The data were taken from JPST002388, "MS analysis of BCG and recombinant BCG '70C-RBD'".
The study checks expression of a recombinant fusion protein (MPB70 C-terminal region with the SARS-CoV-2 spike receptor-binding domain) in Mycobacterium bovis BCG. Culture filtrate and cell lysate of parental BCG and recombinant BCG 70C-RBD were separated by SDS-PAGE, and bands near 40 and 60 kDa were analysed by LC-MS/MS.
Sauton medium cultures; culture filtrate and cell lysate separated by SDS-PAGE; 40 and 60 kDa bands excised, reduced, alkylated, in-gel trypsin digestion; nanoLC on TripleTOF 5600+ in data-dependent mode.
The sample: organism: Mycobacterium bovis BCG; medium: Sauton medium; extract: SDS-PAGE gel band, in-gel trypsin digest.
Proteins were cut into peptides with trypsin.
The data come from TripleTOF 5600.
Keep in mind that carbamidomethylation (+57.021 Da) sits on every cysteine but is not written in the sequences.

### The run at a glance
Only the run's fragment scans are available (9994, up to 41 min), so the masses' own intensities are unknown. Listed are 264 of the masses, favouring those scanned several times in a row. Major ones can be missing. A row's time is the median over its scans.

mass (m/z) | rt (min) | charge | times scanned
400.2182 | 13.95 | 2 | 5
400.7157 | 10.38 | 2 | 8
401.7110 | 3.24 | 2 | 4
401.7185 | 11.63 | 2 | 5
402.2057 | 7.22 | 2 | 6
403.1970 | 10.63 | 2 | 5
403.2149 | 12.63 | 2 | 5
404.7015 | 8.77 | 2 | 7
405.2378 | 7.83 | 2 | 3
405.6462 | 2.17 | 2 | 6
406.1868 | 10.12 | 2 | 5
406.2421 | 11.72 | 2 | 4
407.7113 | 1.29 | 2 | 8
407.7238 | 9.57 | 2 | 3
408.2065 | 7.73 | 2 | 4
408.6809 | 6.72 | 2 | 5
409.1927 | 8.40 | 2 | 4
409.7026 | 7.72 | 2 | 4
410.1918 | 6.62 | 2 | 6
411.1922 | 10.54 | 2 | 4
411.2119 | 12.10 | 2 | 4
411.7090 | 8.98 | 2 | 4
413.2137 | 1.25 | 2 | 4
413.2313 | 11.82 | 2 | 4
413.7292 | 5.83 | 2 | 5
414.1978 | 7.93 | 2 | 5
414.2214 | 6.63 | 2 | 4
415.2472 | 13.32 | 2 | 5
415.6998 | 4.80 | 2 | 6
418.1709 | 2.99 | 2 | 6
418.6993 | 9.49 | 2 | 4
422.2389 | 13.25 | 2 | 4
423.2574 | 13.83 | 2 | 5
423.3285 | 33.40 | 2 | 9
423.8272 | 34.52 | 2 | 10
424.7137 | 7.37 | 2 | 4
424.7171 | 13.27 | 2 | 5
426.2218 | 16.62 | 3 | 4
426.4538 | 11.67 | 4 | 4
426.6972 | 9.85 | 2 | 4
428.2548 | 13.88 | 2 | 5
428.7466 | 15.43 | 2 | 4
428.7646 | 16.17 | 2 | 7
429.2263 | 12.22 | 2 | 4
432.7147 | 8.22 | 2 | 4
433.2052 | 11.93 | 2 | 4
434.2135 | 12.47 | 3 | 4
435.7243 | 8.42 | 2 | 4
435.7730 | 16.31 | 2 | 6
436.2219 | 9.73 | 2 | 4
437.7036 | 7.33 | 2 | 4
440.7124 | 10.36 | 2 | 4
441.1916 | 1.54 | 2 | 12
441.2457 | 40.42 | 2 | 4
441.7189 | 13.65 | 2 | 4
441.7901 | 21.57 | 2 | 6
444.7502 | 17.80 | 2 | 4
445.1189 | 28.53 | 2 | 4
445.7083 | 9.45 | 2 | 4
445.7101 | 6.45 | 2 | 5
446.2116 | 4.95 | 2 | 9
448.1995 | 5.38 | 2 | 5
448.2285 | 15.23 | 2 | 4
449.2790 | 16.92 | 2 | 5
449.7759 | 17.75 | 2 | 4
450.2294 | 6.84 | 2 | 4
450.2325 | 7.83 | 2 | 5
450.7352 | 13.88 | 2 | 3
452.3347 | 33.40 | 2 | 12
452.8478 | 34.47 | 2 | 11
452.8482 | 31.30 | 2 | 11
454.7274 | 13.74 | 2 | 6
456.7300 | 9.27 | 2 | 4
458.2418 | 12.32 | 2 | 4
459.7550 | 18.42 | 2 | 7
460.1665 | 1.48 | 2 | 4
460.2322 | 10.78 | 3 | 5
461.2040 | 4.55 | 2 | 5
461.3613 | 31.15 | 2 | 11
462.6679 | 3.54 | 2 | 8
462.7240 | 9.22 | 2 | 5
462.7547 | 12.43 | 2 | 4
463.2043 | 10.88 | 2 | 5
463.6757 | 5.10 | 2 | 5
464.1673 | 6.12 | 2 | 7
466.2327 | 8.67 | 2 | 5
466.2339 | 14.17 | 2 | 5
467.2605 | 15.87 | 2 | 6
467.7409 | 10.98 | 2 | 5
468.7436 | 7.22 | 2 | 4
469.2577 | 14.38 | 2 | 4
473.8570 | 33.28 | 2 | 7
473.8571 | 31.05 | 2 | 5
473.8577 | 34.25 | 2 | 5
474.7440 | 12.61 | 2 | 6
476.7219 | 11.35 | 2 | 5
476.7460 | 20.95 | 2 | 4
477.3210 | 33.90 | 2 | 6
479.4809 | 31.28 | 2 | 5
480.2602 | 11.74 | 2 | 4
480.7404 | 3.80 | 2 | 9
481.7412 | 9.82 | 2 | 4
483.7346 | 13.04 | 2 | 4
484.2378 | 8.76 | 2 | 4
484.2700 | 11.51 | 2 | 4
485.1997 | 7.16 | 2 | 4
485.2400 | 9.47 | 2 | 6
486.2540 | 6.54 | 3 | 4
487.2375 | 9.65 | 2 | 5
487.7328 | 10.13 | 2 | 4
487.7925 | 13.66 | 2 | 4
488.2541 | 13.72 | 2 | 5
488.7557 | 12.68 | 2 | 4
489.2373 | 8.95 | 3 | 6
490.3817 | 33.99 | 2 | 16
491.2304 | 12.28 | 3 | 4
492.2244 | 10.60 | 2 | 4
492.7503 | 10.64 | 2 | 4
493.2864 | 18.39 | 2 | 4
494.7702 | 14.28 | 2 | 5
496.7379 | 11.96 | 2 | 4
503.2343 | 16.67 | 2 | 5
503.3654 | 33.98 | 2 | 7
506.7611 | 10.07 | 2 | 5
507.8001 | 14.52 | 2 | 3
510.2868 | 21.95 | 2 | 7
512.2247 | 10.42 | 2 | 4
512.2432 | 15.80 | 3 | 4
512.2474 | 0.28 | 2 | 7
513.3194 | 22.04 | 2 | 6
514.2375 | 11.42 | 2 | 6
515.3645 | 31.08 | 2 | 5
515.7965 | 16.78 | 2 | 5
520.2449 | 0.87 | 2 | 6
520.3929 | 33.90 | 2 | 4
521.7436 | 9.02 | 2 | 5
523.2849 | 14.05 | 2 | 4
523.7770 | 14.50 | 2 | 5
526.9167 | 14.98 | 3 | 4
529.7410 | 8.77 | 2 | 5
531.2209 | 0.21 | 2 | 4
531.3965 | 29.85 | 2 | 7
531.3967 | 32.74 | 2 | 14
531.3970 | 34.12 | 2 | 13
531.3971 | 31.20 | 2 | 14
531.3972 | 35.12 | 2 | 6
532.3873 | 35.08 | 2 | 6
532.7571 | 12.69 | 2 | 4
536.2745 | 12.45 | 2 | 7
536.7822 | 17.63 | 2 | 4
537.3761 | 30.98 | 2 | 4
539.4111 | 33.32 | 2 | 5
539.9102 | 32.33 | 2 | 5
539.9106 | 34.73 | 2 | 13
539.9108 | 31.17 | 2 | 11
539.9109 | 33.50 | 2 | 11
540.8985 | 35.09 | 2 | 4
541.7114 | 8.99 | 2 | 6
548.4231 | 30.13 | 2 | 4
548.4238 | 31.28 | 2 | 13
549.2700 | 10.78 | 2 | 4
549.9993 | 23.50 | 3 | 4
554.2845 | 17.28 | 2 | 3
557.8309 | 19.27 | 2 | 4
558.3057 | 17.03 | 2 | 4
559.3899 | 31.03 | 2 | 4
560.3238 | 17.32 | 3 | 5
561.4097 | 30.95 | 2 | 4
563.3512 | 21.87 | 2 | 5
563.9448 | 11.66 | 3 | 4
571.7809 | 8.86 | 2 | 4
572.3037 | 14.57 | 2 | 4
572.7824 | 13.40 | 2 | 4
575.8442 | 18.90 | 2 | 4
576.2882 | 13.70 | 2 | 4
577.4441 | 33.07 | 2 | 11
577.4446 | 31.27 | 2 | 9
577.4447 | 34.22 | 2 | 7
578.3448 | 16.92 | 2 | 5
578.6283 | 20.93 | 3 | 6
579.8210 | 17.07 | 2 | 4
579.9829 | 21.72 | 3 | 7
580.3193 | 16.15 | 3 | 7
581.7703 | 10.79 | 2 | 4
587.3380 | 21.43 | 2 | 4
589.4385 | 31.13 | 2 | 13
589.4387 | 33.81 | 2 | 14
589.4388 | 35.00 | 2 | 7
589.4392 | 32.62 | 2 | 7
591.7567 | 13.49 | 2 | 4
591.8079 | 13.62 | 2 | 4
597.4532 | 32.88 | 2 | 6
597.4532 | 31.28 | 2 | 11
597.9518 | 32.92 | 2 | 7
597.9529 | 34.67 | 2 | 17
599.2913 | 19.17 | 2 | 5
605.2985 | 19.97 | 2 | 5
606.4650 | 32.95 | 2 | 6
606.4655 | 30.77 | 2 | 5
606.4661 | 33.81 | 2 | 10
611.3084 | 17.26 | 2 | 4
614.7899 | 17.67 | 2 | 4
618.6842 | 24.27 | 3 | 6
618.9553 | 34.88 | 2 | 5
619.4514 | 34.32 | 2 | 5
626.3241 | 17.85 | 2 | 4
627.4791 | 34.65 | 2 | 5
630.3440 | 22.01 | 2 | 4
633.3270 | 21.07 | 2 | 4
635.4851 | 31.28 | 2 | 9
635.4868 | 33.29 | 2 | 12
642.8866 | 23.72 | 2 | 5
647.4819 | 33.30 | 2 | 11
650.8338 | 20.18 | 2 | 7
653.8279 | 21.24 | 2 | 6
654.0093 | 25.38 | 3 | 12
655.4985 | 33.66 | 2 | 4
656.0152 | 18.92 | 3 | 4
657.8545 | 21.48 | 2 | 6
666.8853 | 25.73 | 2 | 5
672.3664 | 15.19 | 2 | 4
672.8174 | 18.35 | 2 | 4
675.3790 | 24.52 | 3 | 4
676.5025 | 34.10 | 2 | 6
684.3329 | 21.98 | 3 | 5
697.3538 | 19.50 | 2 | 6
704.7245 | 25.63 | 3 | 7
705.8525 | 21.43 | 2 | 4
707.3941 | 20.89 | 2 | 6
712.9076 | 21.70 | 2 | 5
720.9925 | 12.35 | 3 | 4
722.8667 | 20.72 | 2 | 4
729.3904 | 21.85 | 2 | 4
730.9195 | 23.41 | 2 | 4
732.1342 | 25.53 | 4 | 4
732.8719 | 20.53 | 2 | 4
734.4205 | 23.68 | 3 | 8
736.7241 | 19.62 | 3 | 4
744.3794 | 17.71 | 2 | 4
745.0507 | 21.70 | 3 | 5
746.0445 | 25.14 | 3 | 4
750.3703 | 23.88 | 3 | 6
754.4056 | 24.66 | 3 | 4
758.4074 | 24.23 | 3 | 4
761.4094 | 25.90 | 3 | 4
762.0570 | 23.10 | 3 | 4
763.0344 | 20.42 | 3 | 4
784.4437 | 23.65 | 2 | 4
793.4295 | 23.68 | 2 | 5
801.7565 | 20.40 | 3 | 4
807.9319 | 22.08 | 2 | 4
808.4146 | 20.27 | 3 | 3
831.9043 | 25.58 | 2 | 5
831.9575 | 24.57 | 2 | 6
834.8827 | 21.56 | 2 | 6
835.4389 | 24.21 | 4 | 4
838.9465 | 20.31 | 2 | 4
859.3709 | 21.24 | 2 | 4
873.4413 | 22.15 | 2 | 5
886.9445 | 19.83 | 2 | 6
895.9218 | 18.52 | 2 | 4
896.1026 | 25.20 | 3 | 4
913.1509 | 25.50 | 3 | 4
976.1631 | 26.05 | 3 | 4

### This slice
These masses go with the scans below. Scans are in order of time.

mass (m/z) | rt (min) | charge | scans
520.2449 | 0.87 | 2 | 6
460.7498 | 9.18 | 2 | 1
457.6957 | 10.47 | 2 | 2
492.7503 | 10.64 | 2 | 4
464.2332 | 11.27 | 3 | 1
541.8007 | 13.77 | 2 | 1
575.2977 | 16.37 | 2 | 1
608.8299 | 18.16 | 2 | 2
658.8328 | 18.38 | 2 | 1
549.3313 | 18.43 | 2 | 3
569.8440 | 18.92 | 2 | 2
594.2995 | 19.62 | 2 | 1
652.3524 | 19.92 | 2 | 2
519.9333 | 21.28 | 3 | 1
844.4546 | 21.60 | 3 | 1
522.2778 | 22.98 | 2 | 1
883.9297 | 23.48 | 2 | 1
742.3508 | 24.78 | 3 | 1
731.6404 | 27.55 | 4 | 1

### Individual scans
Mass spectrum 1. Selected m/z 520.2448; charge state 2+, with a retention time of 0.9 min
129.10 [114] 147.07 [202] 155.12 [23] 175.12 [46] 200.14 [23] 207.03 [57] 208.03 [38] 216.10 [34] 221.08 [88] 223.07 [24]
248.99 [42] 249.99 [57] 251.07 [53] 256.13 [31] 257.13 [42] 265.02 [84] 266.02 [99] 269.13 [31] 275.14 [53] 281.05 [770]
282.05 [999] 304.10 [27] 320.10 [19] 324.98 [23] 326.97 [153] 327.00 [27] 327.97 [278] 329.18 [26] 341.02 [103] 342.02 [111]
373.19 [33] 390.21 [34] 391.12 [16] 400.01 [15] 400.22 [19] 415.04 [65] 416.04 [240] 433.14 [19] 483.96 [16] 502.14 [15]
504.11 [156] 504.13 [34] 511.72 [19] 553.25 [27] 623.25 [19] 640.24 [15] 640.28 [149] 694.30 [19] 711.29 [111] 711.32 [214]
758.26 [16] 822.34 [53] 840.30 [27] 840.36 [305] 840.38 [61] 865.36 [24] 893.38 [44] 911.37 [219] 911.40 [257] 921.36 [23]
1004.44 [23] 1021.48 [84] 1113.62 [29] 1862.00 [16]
Interpreted peaks: 175.12 is y(1), 390.21 is y(3), 553.25 is y(4), 640.28 is y(5), 711.32 is y(6), 840.36 is y(7), 911.40 is y(8), 200.14 is b(2), 329.18 is b(3), 400.22 is b(4), 865.36 is b(8), 373.19 is y(3)-NH3, 623.25 is y(5)-NH3, 694.30 is y(6)-NH3, 822.34 is y(7)-H2O, 893.38 is y(8)-H2O
Assignment: KAEASM(+31.99)SQR (prob. 90%)

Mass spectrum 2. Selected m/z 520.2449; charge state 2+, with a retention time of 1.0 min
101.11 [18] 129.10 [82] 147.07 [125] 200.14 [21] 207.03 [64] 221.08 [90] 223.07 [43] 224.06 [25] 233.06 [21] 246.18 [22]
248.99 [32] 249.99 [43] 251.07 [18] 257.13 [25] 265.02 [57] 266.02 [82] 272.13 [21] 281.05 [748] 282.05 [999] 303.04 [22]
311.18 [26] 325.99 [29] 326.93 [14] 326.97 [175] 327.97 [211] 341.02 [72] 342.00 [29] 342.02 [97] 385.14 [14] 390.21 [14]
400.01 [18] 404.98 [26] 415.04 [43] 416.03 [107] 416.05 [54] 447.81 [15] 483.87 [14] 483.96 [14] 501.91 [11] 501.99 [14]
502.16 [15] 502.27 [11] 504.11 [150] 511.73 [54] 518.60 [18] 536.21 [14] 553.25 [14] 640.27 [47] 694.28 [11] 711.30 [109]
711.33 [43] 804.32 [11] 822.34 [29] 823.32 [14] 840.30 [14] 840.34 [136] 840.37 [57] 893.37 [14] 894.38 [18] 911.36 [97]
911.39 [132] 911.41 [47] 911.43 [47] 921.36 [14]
Interpreted peaks: 390.21 is y(3), 553.25 is y(4), 640.27 is y(5), 711.30 is y(6), 840.34 is y(7), 911.39 is y(8), 200.14 is b(2), 536.21 is y(4)-NH3, 694.28 is y(6)-NH3, 822.34 is y(7)-H2O, 823.32 is y(7)-NH3, 893.37 is y(8)-H2O, 894.38 is y(8)-NH3, 311.18 is b(3)-H2O, 101.11 is a(1), 511.73 is prec-NH3++
Assignment: KAEASM(+31.99)SQR (prob. 40%)

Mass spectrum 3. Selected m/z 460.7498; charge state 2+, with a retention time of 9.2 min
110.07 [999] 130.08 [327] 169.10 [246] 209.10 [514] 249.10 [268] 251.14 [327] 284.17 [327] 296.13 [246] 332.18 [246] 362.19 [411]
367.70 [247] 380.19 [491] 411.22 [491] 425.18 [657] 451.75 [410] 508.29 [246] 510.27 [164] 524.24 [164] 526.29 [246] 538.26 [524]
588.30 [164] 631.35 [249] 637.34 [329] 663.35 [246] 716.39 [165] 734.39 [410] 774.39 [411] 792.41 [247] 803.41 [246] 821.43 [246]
Interpreted peaks: 284.17 is y(2), 526.29 is y(4), 663.35 is y(5), 332.18 is y(5)++, 734.39 is y(6), 367.70 is y(6)++, 821.43 is y(7), 411.22 is y(7)++, 524.24 is b(5), 637.34 is b(6), 774.39 is b(7), 130.08 is y(1)-NH3, 508.29 is y(4)-H2O, 716.39 is y(6)-H2O, 803.41 is y(7)-H2O, 169.10 is b(2)-H2O, 451.75 is prec-H2O++, 209.10 is int(AH), 362.19 is int(HEL-H2O), 380.19 is int(HEL), 425.18 is int(SAHE), 110.07 is imm H
Assignment: VSAHELHK (prob. 99%)

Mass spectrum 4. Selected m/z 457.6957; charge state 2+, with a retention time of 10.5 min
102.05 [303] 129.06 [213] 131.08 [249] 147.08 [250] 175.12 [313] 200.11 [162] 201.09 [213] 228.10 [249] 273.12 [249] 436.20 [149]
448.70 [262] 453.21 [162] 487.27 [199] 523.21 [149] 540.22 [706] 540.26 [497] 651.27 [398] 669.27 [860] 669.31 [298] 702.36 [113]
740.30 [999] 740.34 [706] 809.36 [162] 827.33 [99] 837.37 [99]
Interpreted peaks: 175.12 is y(1), 453.21 is y(3), 540.26 is y(4), 669.27 is y(5), 740.34 is y(6), 827.33 is y(7), 740.30 is b(7), 273.12 is y(2)-NH3, 436.20 is y(3)-NH3, 523.21 is y(4)-NH3, 651.27 is y(5)-H2O, 809.36 is y(7)-H2O, 228.10 is b(3)-H2O, 147.08 is a(2), 448.70 is prec-H2O++, 102.05 is imm E
Assignment: SSAESYDR (prob. 99%)

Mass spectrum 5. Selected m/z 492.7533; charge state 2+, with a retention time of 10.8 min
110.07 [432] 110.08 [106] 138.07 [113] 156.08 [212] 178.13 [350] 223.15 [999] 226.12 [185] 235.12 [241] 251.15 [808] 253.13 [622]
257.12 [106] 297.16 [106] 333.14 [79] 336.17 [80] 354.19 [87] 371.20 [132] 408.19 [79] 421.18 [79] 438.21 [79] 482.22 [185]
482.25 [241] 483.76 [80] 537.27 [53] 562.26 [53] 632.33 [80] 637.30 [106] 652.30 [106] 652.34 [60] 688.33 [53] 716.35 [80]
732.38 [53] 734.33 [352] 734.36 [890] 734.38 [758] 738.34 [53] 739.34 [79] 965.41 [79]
Interpreted peaks: 156.08 is y(1), 253.13 is y(2), 438.21 is y(4), 637.30 is y(7), 734.36 is y(8), 251.15 is b(2), 732.38 is b(8), 138.07 is y(1)-H2O, 235.12 is y(2)-H2O, 421.18 is y(4)-NH3, 223.15 is a(2), 483.76 is prec-H2O++, 226.12 is int(QP), 257.12 is int(AGQ), 297.16 is int(PGAA), 110.07 is imm H
Assignment: HIPGAAGQPH (prob. 99%)

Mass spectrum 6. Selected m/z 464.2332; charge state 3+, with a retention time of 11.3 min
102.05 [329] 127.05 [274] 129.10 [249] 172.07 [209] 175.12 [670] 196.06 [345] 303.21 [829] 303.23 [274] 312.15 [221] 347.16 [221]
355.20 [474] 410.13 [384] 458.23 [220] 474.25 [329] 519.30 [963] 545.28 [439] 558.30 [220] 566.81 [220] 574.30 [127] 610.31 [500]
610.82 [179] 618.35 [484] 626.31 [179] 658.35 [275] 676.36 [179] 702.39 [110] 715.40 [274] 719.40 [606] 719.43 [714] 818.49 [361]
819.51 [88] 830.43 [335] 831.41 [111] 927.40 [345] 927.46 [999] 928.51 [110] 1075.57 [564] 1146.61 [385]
Interpreted peaks: 175.12 is y(1), 303.21 is y(2), 519.30 is y(4), 618.35 is y(5), 719.40 is y(6), 818.49 is y(7), 1075.57 is y(9), 566.81 is y(10)++, 610.31 is y(11)++, 172.07 is b(2), 702.39 is y(6)-NH3, 928.51 is y(8)-H2O, 558.30 is y(10)-NH3++, 658.35 is y(12)-H2O++, 458.23 is prec-H2O+++, 102.05 is imm E, 819.51 is y(7) isotope
Assignment: GNSGEQVTVTDKR (prob. 99%)

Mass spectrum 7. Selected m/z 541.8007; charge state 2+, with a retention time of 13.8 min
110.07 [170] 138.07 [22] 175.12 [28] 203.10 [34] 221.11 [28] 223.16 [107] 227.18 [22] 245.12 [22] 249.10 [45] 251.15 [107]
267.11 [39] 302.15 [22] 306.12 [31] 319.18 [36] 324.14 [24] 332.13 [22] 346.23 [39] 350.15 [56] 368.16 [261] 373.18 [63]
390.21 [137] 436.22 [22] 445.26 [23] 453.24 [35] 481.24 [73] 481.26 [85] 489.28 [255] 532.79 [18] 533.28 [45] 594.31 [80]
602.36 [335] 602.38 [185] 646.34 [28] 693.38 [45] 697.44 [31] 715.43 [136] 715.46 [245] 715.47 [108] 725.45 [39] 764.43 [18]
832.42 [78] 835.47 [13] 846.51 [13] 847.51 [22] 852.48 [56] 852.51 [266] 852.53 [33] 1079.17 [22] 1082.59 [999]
Interpreted peaks: 175.12 is y(1), 319.18 is y(3), 390.21 is y(4), 489.28 is y(5), 602.36 is y(6), 715.46 is y(7), 852.51 is y(8), 368.16 is b(3), 481.24 is b(4), 594.31 is b(5), 693.38 is b(6), 764.43 is b(7), 245.12 is y(2)-NH3, 302.15 is y(3)-NH3, 373.18 is y(4)-NH3, 697.44 is y(7)-H2O, 835.47 is y(8)-NH3, 350.15 is b(3)-H2O, 203.10 is a(2), 453.24 is a(4), 532.79 is prec-H2O++, 533.28 is prec-NH3++, 1082.59 is prec, 223.16 is int(HL-CO), 227.18 is int(LL), 249.10 is int(EH-H2O), 251.15 is int(HL), 267.11 is int(EH), 110.07 is imm H
Assignment: TEHLLVAGSR (prob. 99%)

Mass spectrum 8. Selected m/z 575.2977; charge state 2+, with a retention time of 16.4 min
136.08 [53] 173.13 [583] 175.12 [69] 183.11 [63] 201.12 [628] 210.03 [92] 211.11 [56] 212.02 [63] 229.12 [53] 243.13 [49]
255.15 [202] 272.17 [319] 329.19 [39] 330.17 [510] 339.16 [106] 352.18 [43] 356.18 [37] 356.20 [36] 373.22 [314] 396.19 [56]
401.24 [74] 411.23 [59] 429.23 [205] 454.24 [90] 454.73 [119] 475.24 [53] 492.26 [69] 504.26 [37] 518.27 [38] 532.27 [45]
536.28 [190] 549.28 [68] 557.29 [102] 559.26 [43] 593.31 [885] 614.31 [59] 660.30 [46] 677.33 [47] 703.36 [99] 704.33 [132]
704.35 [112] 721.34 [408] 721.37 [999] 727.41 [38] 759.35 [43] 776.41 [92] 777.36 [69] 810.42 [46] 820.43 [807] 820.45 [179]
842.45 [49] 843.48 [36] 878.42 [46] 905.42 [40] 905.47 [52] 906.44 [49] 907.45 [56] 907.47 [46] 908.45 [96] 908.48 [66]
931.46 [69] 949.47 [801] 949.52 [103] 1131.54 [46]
Interpreted peaks: 175.12 is y(1), 272.17 is y(2), 373.22 is y(3), 536.28 is y(4), 593.31 is y(5), 721.37 is y(6), 820.43 is y(7), 949.47 is y(8), 475.24 is y(8)++, 201.12 is b(2), 330.17 is b(3), 429.23 is b(4), 557.29 is b(5), 614.31 is b(6), 777.36 is b(7), 878.42 is b(8), 255.15 is y(2)-NH3, 356.18 is y(3)-NH3, 518.27 is y(4)-H2O, 703.36 is y(6)-H2O, 704.33 is y(6)-NH3, 352.18 is y(6)-H2O++, 931.46 is y(8)-H2O, 183.11 is b(2)-H2O, 411.23 is b(4)-H2O, 759.35 is b(7)-H2O, 173.13 is a(2), 401.24 is a(4), 211.11 is int(EV-H2O), 229.12 is int(EV), 243.13 is int(LE), 136.08 is imm Y
Assignment: SLEVQGYTPR (prob. 99%)

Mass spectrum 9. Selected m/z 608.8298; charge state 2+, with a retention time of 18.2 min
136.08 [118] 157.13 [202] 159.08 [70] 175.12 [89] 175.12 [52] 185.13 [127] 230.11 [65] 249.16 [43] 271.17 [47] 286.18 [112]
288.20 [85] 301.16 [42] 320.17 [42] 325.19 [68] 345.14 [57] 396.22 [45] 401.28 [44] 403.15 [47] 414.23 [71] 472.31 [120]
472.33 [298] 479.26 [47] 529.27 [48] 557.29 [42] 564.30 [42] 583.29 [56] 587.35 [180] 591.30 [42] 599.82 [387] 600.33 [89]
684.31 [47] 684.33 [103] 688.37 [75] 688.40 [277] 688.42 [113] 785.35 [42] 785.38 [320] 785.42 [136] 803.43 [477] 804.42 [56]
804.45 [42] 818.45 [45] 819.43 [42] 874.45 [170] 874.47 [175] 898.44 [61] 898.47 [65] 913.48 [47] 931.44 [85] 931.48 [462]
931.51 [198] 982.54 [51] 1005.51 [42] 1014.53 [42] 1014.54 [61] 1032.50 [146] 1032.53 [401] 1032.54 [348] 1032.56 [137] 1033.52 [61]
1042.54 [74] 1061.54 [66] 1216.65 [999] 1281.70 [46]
Interpreted peaks: 175.12 is y(1), 288.20 is y(2), 401.28 is y(3), 472.33 is y(4), 587.35 is y(5), 688.40 is y(6), 803.43 is y(7), 874.47 is y(8), 931.48 is y(9), 1032.53 is y(10), 185.13 is b(2), 286.18 is b(3), 414.23 is b(5), 529.27 is b(6), 1042.54 is b(11), 271.17 is y(2)-NH3, 785.42 is y(7)-H2O, 913.48 is y(9)-H2O, 1014.53 is y(10)-H2O, 564.30 is y(11)-H2O++, 325.19 is b(4)-H2O, 396.22 is b(5)-H2O, 157.13 is a(2), 1014.54 is a(11), 599.82 is prec-H2O++, 600.33 is prec-NH3++, 1216.65 is prec, 159.08 is int(TG), 230.11 is int(TGA), 345.14 is int(TGAD), 403.15 is int(ADTD), 804.42 is y(7) isotope, 1033.52 is y(10) isotope
Assignment: ALTGADTDALIR (prob. 99%)

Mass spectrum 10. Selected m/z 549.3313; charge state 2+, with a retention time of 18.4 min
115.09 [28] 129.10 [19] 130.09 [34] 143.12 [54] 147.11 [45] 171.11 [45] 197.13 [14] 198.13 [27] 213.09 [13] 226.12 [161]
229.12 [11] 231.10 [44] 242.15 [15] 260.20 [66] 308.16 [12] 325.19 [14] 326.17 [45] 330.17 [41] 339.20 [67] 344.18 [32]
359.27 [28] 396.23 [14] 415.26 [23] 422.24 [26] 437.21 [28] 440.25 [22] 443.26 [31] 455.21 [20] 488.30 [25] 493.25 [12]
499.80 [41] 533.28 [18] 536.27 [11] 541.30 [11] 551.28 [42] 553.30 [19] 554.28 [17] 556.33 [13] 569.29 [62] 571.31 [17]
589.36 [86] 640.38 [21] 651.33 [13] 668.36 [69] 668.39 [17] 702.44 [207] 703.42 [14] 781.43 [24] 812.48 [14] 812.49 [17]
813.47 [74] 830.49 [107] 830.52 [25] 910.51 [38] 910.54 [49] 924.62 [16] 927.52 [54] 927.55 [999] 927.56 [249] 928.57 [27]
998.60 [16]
Interpreted peaks: nothing assigned
Assignment: unassigned

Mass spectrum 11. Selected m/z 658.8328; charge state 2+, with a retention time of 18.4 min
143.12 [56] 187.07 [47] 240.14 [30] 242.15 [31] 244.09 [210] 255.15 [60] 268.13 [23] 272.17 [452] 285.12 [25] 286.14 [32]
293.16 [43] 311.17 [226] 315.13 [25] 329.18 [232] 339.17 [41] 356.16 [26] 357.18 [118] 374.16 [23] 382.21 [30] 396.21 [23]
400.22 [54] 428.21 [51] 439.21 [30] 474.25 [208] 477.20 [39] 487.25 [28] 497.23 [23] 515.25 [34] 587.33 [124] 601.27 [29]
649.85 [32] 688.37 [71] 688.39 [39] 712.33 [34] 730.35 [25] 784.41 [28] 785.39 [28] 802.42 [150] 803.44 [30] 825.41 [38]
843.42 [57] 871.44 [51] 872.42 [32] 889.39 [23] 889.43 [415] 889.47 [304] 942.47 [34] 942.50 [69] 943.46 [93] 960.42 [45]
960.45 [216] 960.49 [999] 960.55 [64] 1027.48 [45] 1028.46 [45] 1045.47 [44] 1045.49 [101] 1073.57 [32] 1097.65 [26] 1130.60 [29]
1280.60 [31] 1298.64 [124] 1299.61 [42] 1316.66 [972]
Interpreted peaks: nothing assigned
Assignment: no peptide assigned

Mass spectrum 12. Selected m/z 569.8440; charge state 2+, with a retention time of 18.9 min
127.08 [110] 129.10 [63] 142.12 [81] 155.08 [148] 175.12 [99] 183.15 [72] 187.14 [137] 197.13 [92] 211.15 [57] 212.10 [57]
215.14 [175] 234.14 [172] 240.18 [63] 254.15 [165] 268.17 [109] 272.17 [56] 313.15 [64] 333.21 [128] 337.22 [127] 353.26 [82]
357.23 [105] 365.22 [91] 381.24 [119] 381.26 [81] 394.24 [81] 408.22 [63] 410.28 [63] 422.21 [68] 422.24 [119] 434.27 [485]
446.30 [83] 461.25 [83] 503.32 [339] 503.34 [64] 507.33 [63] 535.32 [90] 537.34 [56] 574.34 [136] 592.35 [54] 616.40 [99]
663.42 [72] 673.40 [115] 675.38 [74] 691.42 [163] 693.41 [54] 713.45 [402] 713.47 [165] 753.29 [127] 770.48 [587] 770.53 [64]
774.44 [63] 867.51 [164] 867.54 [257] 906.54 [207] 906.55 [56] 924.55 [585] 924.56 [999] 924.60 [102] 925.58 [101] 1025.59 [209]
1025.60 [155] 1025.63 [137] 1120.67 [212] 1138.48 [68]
Interpreted peaks: 234.14 is y(2), 333.21 is y(3), 446.30 is y(4), 503.32 is y(5), 616.40 is y(6), 713.45 is y(7), 357.23 is y(7)++, 770.48 is y(8), 867.54 is y(9), 434.27 is y(9)++, 924.55 is y(10), 1025.60 is y(11), 215.14 is b(2), 272.17 is b(3), 693.41 is b(8), 129.10 is y(1)-H2O, 906.54 is y(10)-H2O, 197.13 is b(2)-H2O, 254.15 is b(3)-H2O, 408.22 is b(5)-H2O, 675.38 is b(8)-H2O, 187.14 is a(2), 127.08 is int(GP-CO), 155.08 is int(GP), 183.15 is int(PI-CO), 211.15 is int(PI), 212.10 is int(GPG), 268.17 is int(GPI), 313.15 is int(TGPG), 365.22 is int(PGPI), 422.24 is int(PGPIG), 535.32 is int(PGPIGL)
Assignment: ITGPGPIGLVSK (prob. 99%)

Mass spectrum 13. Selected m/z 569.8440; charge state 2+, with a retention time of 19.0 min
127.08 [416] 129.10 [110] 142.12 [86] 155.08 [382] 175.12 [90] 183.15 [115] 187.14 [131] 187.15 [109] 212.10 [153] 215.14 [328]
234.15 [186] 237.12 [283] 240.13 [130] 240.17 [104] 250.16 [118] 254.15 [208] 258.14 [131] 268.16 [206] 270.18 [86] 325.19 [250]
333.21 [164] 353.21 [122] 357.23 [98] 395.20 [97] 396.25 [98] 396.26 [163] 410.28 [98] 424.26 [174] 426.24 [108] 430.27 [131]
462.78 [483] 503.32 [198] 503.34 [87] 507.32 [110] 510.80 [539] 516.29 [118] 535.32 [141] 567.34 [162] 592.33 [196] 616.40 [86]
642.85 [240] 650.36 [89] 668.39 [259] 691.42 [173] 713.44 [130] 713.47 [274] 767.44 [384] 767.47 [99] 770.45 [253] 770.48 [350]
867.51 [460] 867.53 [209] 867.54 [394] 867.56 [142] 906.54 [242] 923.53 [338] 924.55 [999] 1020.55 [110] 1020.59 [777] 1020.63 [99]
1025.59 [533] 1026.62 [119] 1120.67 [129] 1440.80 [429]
Same precursor as scan 12 and at about the same time. Shared peaks include scan 12's y(3), y(5), y(6), y(7)++, y(8), y(9), y(10) and y(11).
Interpreted peaks: 234.15 is y(2), 333.21 is y(3), 503.32 is y(5), 616.40 is y(6), 713.47 is y(7), 357.23 is y(7)++, 770.48 is y(8), 867.53 is y(9), 924.55 is y(10), 462.78 is y(10)++, 1025.59 is y(11), 215.14 is b(2), 426.24 is b(5), 129.10 is y(1)-H2O, 906.54 is y(10)-H2O, 254.15 is b(3)-H2O, 187.14 is a(2), 212.10 is int(GPG), 268.16 is int(GPI), 270.18 is int(GLV), 325.19 is int(GPIG), 535.32 is int(PGPIGL), 567.34 is int(PIGLVS)
Assignment: ITGPGPIGLVSK (prob. 99%)

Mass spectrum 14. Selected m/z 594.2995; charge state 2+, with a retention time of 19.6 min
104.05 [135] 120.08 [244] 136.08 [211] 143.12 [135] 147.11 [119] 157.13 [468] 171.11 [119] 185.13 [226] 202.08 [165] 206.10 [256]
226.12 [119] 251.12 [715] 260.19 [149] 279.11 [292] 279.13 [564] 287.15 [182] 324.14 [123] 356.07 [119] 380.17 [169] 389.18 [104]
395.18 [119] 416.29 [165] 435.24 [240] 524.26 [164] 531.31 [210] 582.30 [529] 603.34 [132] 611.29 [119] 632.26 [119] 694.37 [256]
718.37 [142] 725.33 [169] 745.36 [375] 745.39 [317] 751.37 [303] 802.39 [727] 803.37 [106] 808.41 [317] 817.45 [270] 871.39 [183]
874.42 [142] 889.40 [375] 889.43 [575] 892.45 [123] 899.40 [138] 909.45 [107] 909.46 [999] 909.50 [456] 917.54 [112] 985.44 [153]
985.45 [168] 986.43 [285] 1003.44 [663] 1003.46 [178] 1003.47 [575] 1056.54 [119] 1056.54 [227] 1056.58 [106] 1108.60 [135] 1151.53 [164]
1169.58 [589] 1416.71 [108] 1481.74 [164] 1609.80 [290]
Interpreted peaks: 279.13 is y(2), 435.24 is y(3), 582.30 is y(4), 745.36 is y(5), 802.39 is y(6), 889.43 is y(7), 1003.46 is y(8), 185.13 is b(2), 909.46 is b(8), 871.39 is y(7)-H2O, 985.45 is y(8)-H2O, 986.43 is y(8)-NH3, 892.45 is b(8)-NH3, 157.13 is a(2), 524.26 is int(GYFR), 120.08 is imm F, 136.08 is imm Y
Assignment: ALNSGYFRPY (prob. 90%)

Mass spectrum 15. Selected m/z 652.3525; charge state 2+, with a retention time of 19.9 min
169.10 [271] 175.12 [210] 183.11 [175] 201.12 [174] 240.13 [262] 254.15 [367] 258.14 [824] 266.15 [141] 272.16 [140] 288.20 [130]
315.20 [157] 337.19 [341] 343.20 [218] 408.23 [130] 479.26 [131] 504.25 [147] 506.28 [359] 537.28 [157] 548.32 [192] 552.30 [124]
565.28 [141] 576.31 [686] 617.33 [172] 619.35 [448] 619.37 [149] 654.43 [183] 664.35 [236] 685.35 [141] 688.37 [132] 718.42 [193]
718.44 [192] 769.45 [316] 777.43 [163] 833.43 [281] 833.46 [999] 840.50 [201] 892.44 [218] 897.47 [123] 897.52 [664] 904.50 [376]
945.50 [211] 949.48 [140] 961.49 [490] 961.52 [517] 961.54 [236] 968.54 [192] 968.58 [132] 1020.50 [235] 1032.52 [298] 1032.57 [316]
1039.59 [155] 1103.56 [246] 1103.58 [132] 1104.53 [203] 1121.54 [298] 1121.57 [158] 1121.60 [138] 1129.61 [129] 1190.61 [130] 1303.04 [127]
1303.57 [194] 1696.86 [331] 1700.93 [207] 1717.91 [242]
Interpreted peaks: 175.12 is y(1), 288.20 is y(2), 506.28 is y(4), 619.35 is y(5), 718.42 is y(6), 833.46 is y(7), 904.50 is y(8), 961.52 is y(9), 1032.57 is y(10), 1103.58 is y(11), 552.30 is y(11)++, 1190.61 is y(12), 201.12 is b(2), 272.16 is b(3), 343.20 is b(4), 685.35 is b(8), 945.50 is b(10), 1129.61 is b(12), 654.43 is y(6)-CH4SO, 769.45 is y(7)-CH4SO, 408.23 is y(7)-H2O++, 840.50 is y(8)-CH4SO, 897.52 is y(9)-CH4SO, 1039.59 is y(11)-CH4SO, 183.11 is b(2)-H2O, 254.15 is b(3)-H2O, 315.20 is a(4)
Assignment: LSAAGADVIM(+15.99)AIR (prob. 99%)

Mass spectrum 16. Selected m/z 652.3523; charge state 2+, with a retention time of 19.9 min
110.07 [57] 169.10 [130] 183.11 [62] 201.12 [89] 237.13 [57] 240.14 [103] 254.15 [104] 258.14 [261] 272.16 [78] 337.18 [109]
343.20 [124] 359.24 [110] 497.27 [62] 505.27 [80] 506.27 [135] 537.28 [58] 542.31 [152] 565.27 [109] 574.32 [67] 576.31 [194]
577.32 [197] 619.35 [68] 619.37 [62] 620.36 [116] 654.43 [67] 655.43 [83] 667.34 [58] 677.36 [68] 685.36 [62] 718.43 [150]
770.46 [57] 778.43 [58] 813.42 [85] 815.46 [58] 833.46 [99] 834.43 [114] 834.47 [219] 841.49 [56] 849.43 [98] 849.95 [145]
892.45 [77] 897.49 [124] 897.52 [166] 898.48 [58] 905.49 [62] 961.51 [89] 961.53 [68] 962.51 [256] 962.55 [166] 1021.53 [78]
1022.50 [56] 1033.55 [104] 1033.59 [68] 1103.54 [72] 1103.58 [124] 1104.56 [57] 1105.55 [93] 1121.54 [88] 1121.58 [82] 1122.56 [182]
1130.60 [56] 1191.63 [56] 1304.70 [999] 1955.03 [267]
Same precursor as scan 15 and at about the same time. Shared peaks include scan 15's b(4), b(8), y(4), y(5), y(6), y(7), y(9) and y(11).
Interpreted peaks: 359.24 is y(3), 506.27 is y(4), 619.35 is y(5), 718.43 is y(6), 833.46 is y(7), 961.51 is y(9), 1103.58 is y(11), 201.12 is b(2), 272.16 is b(3), 343.20 is b(4), 685.36 is b(8), 654.43 is y(6)-CH4SO, 815.46 is y(7)-H2O, 897.52 is y(9)-CH4SO, 183.11 is b(2)-H2O, 254.15 is b(3)-H2O, 667.34 is b(8)-H2O, 620.36 is prec-CH4SO++
Assignment: LSAAGADVIM(+15.99)AIR (prob. 99%)

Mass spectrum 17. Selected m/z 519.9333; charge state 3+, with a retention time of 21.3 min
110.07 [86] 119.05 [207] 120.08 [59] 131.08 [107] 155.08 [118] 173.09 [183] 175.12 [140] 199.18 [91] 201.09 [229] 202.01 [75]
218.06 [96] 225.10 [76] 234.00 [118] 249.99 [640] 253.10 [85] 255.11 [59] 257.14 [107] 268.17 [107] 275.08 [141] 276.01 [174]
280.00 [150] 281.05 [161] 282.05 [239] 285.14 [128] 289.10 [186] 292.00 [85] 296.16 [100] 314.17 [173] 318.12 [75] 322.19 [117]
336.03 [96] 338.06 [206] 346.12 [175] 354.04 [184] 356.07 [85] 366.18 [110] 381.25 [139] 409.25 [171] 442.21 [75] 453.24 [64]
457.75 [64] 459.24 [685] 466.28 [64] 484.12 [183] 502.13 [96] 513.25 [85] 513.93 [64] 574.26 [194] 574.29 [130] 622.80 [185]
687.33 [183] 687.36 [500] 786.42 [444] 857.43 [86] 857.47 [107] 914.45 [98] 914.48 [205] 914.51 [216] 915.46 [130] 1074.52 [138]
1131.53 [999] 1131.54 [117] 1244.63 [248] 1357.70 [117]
Interpreted peaks: 175.12 is y(1), 322.19 is y(2), 459.24 is y(3), 574.26 is y(4), 687.36 is y(5), 786.42 is y(6), 857.47 is y(7), 914.48 is y(8), 457.75 is y(8)++, 1074.52 is y(9), 1131.53 is y(10), 1244.63 is y(11), 622.80 is y(11)++, 1357.70 is y(12), 453.24 is y(12)+++, 201.09 is b(2), 314.17 is b(3), 442.21 is y(3)-NH3, 296.16 is b(3)-H2O, 409.25 is b(4)-H2O, 466.28 is b(5)-H2O, 173.09 is a(2), 513.93 is prec-H2O+++, 218.06 is int(GC), 225.10 is int(DH-CO), 253.10 is int(DH), 257.14 is int(HF-CO), 275.08 is int(GCG), 285.14 is int(HF), 289.10 is int(CGA), 346.12 is int(GCGA), 366.18 is int(LDH), 513.25 is int(LDHF), 110.07 is imm H, 120.08 is imm F
Assignment: EALLGCGAVLDHFR (prob. 99%)

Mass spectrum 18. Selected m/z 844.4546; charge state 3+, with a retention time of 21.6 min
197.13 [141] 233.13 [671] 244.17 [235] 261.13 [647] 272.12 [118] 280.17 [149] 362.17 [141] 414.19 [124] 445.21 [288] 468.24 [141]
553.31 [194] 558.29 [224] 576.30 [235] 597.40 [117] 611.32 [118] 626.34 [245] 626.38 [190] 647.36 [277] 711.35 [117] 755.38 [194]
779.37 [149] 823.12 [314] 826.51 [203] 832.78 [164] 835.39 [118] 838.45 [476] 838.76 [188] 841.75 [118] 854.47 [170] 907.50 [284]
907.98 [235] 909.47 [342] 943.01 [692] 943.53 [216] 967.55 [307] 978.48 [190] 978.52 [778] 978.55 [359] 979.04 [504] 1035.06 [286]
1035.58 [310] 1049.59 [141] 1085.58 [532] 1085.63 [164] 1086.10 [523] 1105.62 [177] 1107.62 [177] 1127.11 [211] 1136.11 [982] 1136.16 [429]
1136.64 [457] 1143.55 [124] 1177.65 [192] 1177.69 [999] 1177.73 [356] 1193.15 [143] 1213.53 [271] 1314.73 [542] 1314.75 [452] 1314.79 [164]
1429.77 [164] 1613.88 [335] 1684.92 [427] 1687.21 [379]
Interpreted peaks: 244.17 is y(2), 626.38 is y(5), 755.38 is y(6), 854.47 is y(7), 967.55 is y(8), 1177.69 is y(10), 1314.75 is y(11), 1429.77 is y(12), 1613.88 is y(14), 1684.92 is y(15), 907.50 is y(16)++, 943.01 is y(17)++, 978.52 is y(18)++, 1035.06 is y(19)++, 1085.58 is y(20)++, 1136.11 is y(21)++, 261.13 is b(2), 362.17 is b(3), 576.30 is b(5), 647.36 is b(6), 1193.15 is b(22)++, 1127.11 is y(21)-H2O++, 197.13 is b(2)-CH4SO, 445.21 is b(4)-H2O, 558.29 is b(5)-H2O, 233.13 is a(2), 823.12 is prec-CH4SO+++, 838.45 is prec-H2O+++, 838.76 is prec-NH3+++, 272.12 is int(AAE), 1035.58 is y(19)++ isotope, 1086.10 is y(20)++ isotope
Assignment: M(+15.99)LTTLAAEAALDHPLLVERPEPK (prob. 99%)

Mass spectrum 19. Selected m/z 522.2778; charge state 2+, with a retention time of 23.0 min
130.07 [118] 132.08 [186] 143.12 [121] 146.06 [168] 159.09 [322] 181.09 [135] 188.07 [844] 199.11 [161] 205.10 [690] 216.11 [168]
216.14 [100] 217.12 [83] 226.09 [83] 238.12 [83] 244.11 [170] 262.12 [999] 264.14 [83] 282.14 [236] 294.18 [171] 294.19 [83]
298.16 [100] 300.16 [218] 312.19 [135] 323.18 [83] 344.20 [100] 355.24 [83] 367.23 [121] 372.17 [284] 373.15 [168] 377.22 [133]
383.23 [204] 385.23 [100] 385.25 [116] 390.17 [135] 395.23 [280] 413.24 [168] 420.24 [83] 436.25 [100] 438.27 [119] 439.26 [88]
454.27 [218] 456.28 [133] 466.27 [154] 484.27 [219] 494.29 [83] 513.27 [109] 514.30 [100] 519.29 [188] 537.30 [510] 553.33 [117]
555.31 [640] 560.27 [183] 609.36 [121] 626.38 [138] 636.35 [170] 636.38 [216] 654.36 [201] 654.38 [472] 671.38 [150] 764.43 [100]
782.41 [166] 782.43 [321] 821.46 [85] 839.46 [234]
Interpreted peaks: 205.10 is y(1), 262.12 is y(2), 390.17 is y(3), 560.27 is y(5), 199.11 is b(2), 300.16 is b(3), 413.24 is b(4), 484.27 is b(5), 555.31 is b(6), 654.38 is b(7), 782.43 is b(8), 839.46 is b(9), 244.11 is y(2)-H2O, 372.17 is y(3)-H2O, 373.15 is y(3)-NH3, 181.09 is b(2)-H2O, 282.14 is b(3)-H2O, 395.23 is b(4)-H2O, 466.27 is b(5)-H2O, 537.30 is b(6)-H2O, 636.38 is b(7)-H2O, 764.43 is b(8)-H2O, 821.46 is b(9)-H2O, 456.28 is a(5), 626.38 is a(7), 513.27 is prec-H2O++, 294.18 is int(PTI-H2O), 312.19 is int(PTI), 355.24 is int(IAAV), 383.23 is int(PTIA), 454.27 is int(PTIAA), 553.33 is int(PTIAAV), 159.09 is imm W
Assignment: TPTIAAVQGW (prob. 99%)

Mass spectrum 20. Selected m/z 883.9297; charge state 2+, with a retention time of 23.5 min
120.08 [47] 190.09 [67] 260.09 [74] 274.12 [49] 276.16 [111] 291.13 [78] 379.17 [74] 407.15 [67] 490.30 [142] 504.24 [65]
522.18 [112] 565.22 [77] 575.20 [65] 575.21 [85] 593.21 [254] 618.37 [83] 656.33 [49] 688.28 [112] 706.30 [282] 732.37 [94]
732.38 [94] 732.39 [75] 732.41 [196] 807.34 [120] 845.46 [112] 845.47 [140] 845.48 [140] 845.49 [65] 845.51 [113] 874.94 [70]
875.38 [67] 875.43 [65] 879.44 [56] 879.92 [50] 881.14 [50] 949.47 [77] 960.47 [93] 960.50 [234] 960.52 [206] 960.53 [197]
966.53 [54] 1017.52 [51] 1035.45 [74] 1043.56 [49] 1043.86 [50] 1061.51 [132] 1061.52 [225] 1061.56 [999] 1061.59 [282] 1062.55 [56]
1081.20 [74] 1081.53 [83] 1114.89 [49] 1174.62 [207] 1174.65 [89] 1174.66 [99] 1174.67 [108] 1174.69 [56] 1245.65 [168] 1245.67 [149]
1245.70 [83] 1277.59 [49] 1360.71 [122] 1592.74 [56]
Interpreted peaks: 276.16 is y(2), 490.30 is y(4), 618.37 is y(5), 732.41 is y(6), 845.48 is y(7), 960.52 is y(8), 1061.56 is y(9), 1174.65 is y(10), 1245.67 is y(11), 1360.71 is y(12), 260.09 is b(3), 407.15 is b(4), 522.18 is b(5), 593.21 is b(6), 706.30 is b(7), 807.34 is b(8), 1035.45 is b(10), 1277.59 is b(12), 1592.74 is b(15), 1043.56 is y(9)-H2O, 575.21 is b(6)-H2O, 688.28 is b(7)-H2O, 379.17 is a(4), 565.22 is a(6), 874.94 is prec-H2O++, 875.43 is prec-NH3++, 120.08 is imm F, 1062.55 is y(9) isotope
Assignment: SDGFDAITDLNQTLTR (prob. 99%)

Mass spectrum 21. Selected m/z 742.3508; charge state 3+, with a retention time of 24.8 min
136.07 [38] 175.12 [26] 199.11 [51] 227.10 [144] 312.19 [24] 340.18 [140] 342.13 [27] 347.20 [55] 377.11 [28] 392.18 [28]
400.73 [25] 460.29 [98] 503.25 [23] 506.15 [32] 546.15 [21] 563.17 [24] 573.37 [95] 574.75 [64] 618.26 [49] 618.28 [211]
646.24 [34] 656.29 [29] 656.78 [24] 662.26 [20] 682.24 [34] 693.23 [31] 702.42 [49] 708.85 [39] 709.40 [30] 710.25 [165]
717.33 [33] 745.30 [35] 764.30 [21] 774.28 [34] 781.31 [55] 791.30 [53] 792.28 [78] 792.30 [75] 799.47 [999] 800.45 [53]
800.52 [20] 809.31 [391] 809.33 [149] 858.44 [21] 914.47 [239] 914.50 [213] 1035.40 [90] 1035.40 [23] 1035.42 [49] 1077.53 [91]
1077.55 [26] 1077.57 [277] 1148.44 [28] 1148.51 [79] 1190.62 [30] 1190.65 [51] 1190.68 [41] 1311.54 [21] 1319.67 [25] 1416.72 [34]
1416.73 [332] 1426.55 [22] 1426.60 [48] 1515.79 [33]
Interpreted peaks: 175.12 is y(1), 347.20 is y(3), 460.29 is y(4), 573.37 is y(5), 702.42 is y(6), 799.47 is y(7), 914.50 is y(8), 1077.55 is y(9), 1190.65 is y(10), 1319.67 is y(11), 1416.73 is y(12), 708.85 is y(12)++, 1515.79 is y(13), 377.11 is b(3), 506.15 is b(4), 563.17 is b(5), 710.25 is b(6), 809.31 is b(7), 1035.40 is b(9), 1148.51 is b(10), 1311.54 is b(11), 1426.60 is b(12), 546.15 is b(5)-NH3, 646.24 is b(6)-CH4SO, 693.23 is b(6)-NH3, 791.30 is b(7)-H2O, 792.28 is b(7)-NH3, 682.24 is a(6), 781.31 is a(7), 199.11 is int(PE-CO), 227.10 is int(PE), 340.18 is int(PEL), 342.13 is int(DPE), 392.18 is int(LYD), 503.25 is int(PELY), 618.28 is int(PELYD), 136.07 is imm Y
Assignment: NM(+15.99)DEGFVPELYDPEILTAR (prob. 99%)

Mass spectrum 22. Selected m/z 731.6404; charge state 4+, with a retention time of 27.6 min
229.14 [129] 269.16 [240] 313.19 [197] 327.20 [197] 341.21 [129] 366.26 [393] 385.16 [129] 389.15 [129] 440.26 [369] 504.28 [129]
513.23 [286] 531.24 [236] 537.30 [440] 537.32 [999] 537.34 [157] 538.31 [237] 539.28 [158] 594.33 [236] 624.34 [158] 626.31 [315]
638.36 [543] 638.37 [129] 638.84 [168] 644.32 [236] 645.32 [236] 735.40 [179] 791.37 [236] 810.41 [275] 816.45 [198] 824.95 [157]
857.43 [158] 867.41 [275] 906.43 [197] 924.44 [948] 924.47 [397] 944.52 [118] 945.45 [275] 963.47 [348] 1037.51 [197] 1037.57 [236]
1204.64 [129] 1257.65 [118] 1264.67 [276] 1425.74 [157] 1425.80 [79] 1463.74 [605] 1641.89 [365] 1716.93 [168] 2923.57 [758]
Interpreted peaks: 440.26 is y(4), 537.32 is y(5), 269.16 is y(5)++, 638.36 is y(6), 810.41 is y(8), 867.41 is y(9), 924.44 is y(10), 1037.51 is y(11), 1264.67 is y(14), 824.95 is y(18)++, 924.47 is y(20)++, 531.24 is b(6), 644.32 is b(7), 791.37 is b(8), 963.47 is b(10), 1204.64 is b(12), 1716.93 is b(18), 229.14 is y(2)-NH3, 735.40 is y(7)-H2O, 906.43 is y(10)-H2O, 624.34 is y(14)-NH3++, 816.45 is y(18)-NH3++, 513.23 is b(6)-H2O, 626.31 is b(7)-H2O, 945.45 is b(10)-H2O, 1257.65 is b(13)-H2O, 1641.89 is b(17)-H2O, 2923.57 is prec, 313.19 is int(ALQ), 327.20 is int(VGAV), 341.21 is int(GAVI), 538.31 is y(5) isotope
Assignment: TATGEAIFTALQAIATVGAVIGGGDTPPPAR (prob. 99%)

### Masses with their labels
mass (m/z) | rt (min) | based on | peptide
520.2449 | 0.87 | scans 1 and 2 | KAEASM(+31.99)SQR
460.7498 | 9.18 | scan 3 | VSAHELHK
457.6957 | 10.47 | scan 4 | SSAESYDR
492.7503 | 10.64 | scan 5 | HIPGAAGQPH
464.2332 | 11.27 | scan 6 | GNSGEQVTVTDKR
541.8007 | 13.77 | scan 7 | TEHLLVAGSR
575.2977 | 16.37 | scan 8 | SLEVQGYTPR
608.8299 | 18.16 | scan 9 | ALTGADTDALIR
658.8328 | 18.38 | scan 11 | unknown
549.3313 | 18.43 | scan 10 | unknown
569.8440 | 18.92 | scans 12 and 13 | ITGPGPIGLVSK
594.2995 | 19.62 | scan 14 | ALNSGYFRPY
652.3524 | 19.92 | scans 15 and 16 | LSAAGADVIM(+15.99)AIR
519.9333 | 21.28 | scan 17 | EALLGCGAVLDHFR
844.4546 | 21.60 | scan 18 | M(+15.99)LTTLAAEAALDHPLLVERPEPK
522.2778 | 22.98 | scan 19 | TPTIAAVQGW
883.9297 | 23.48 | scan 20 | SDGFDAITDLNQTLTR
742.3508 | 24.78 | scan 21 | NM(+15.99)DEGFVPELYDPEILTAR
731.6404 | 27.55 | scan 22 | TATGEAIFTALQAIATVGAVIGGGDTPPPAR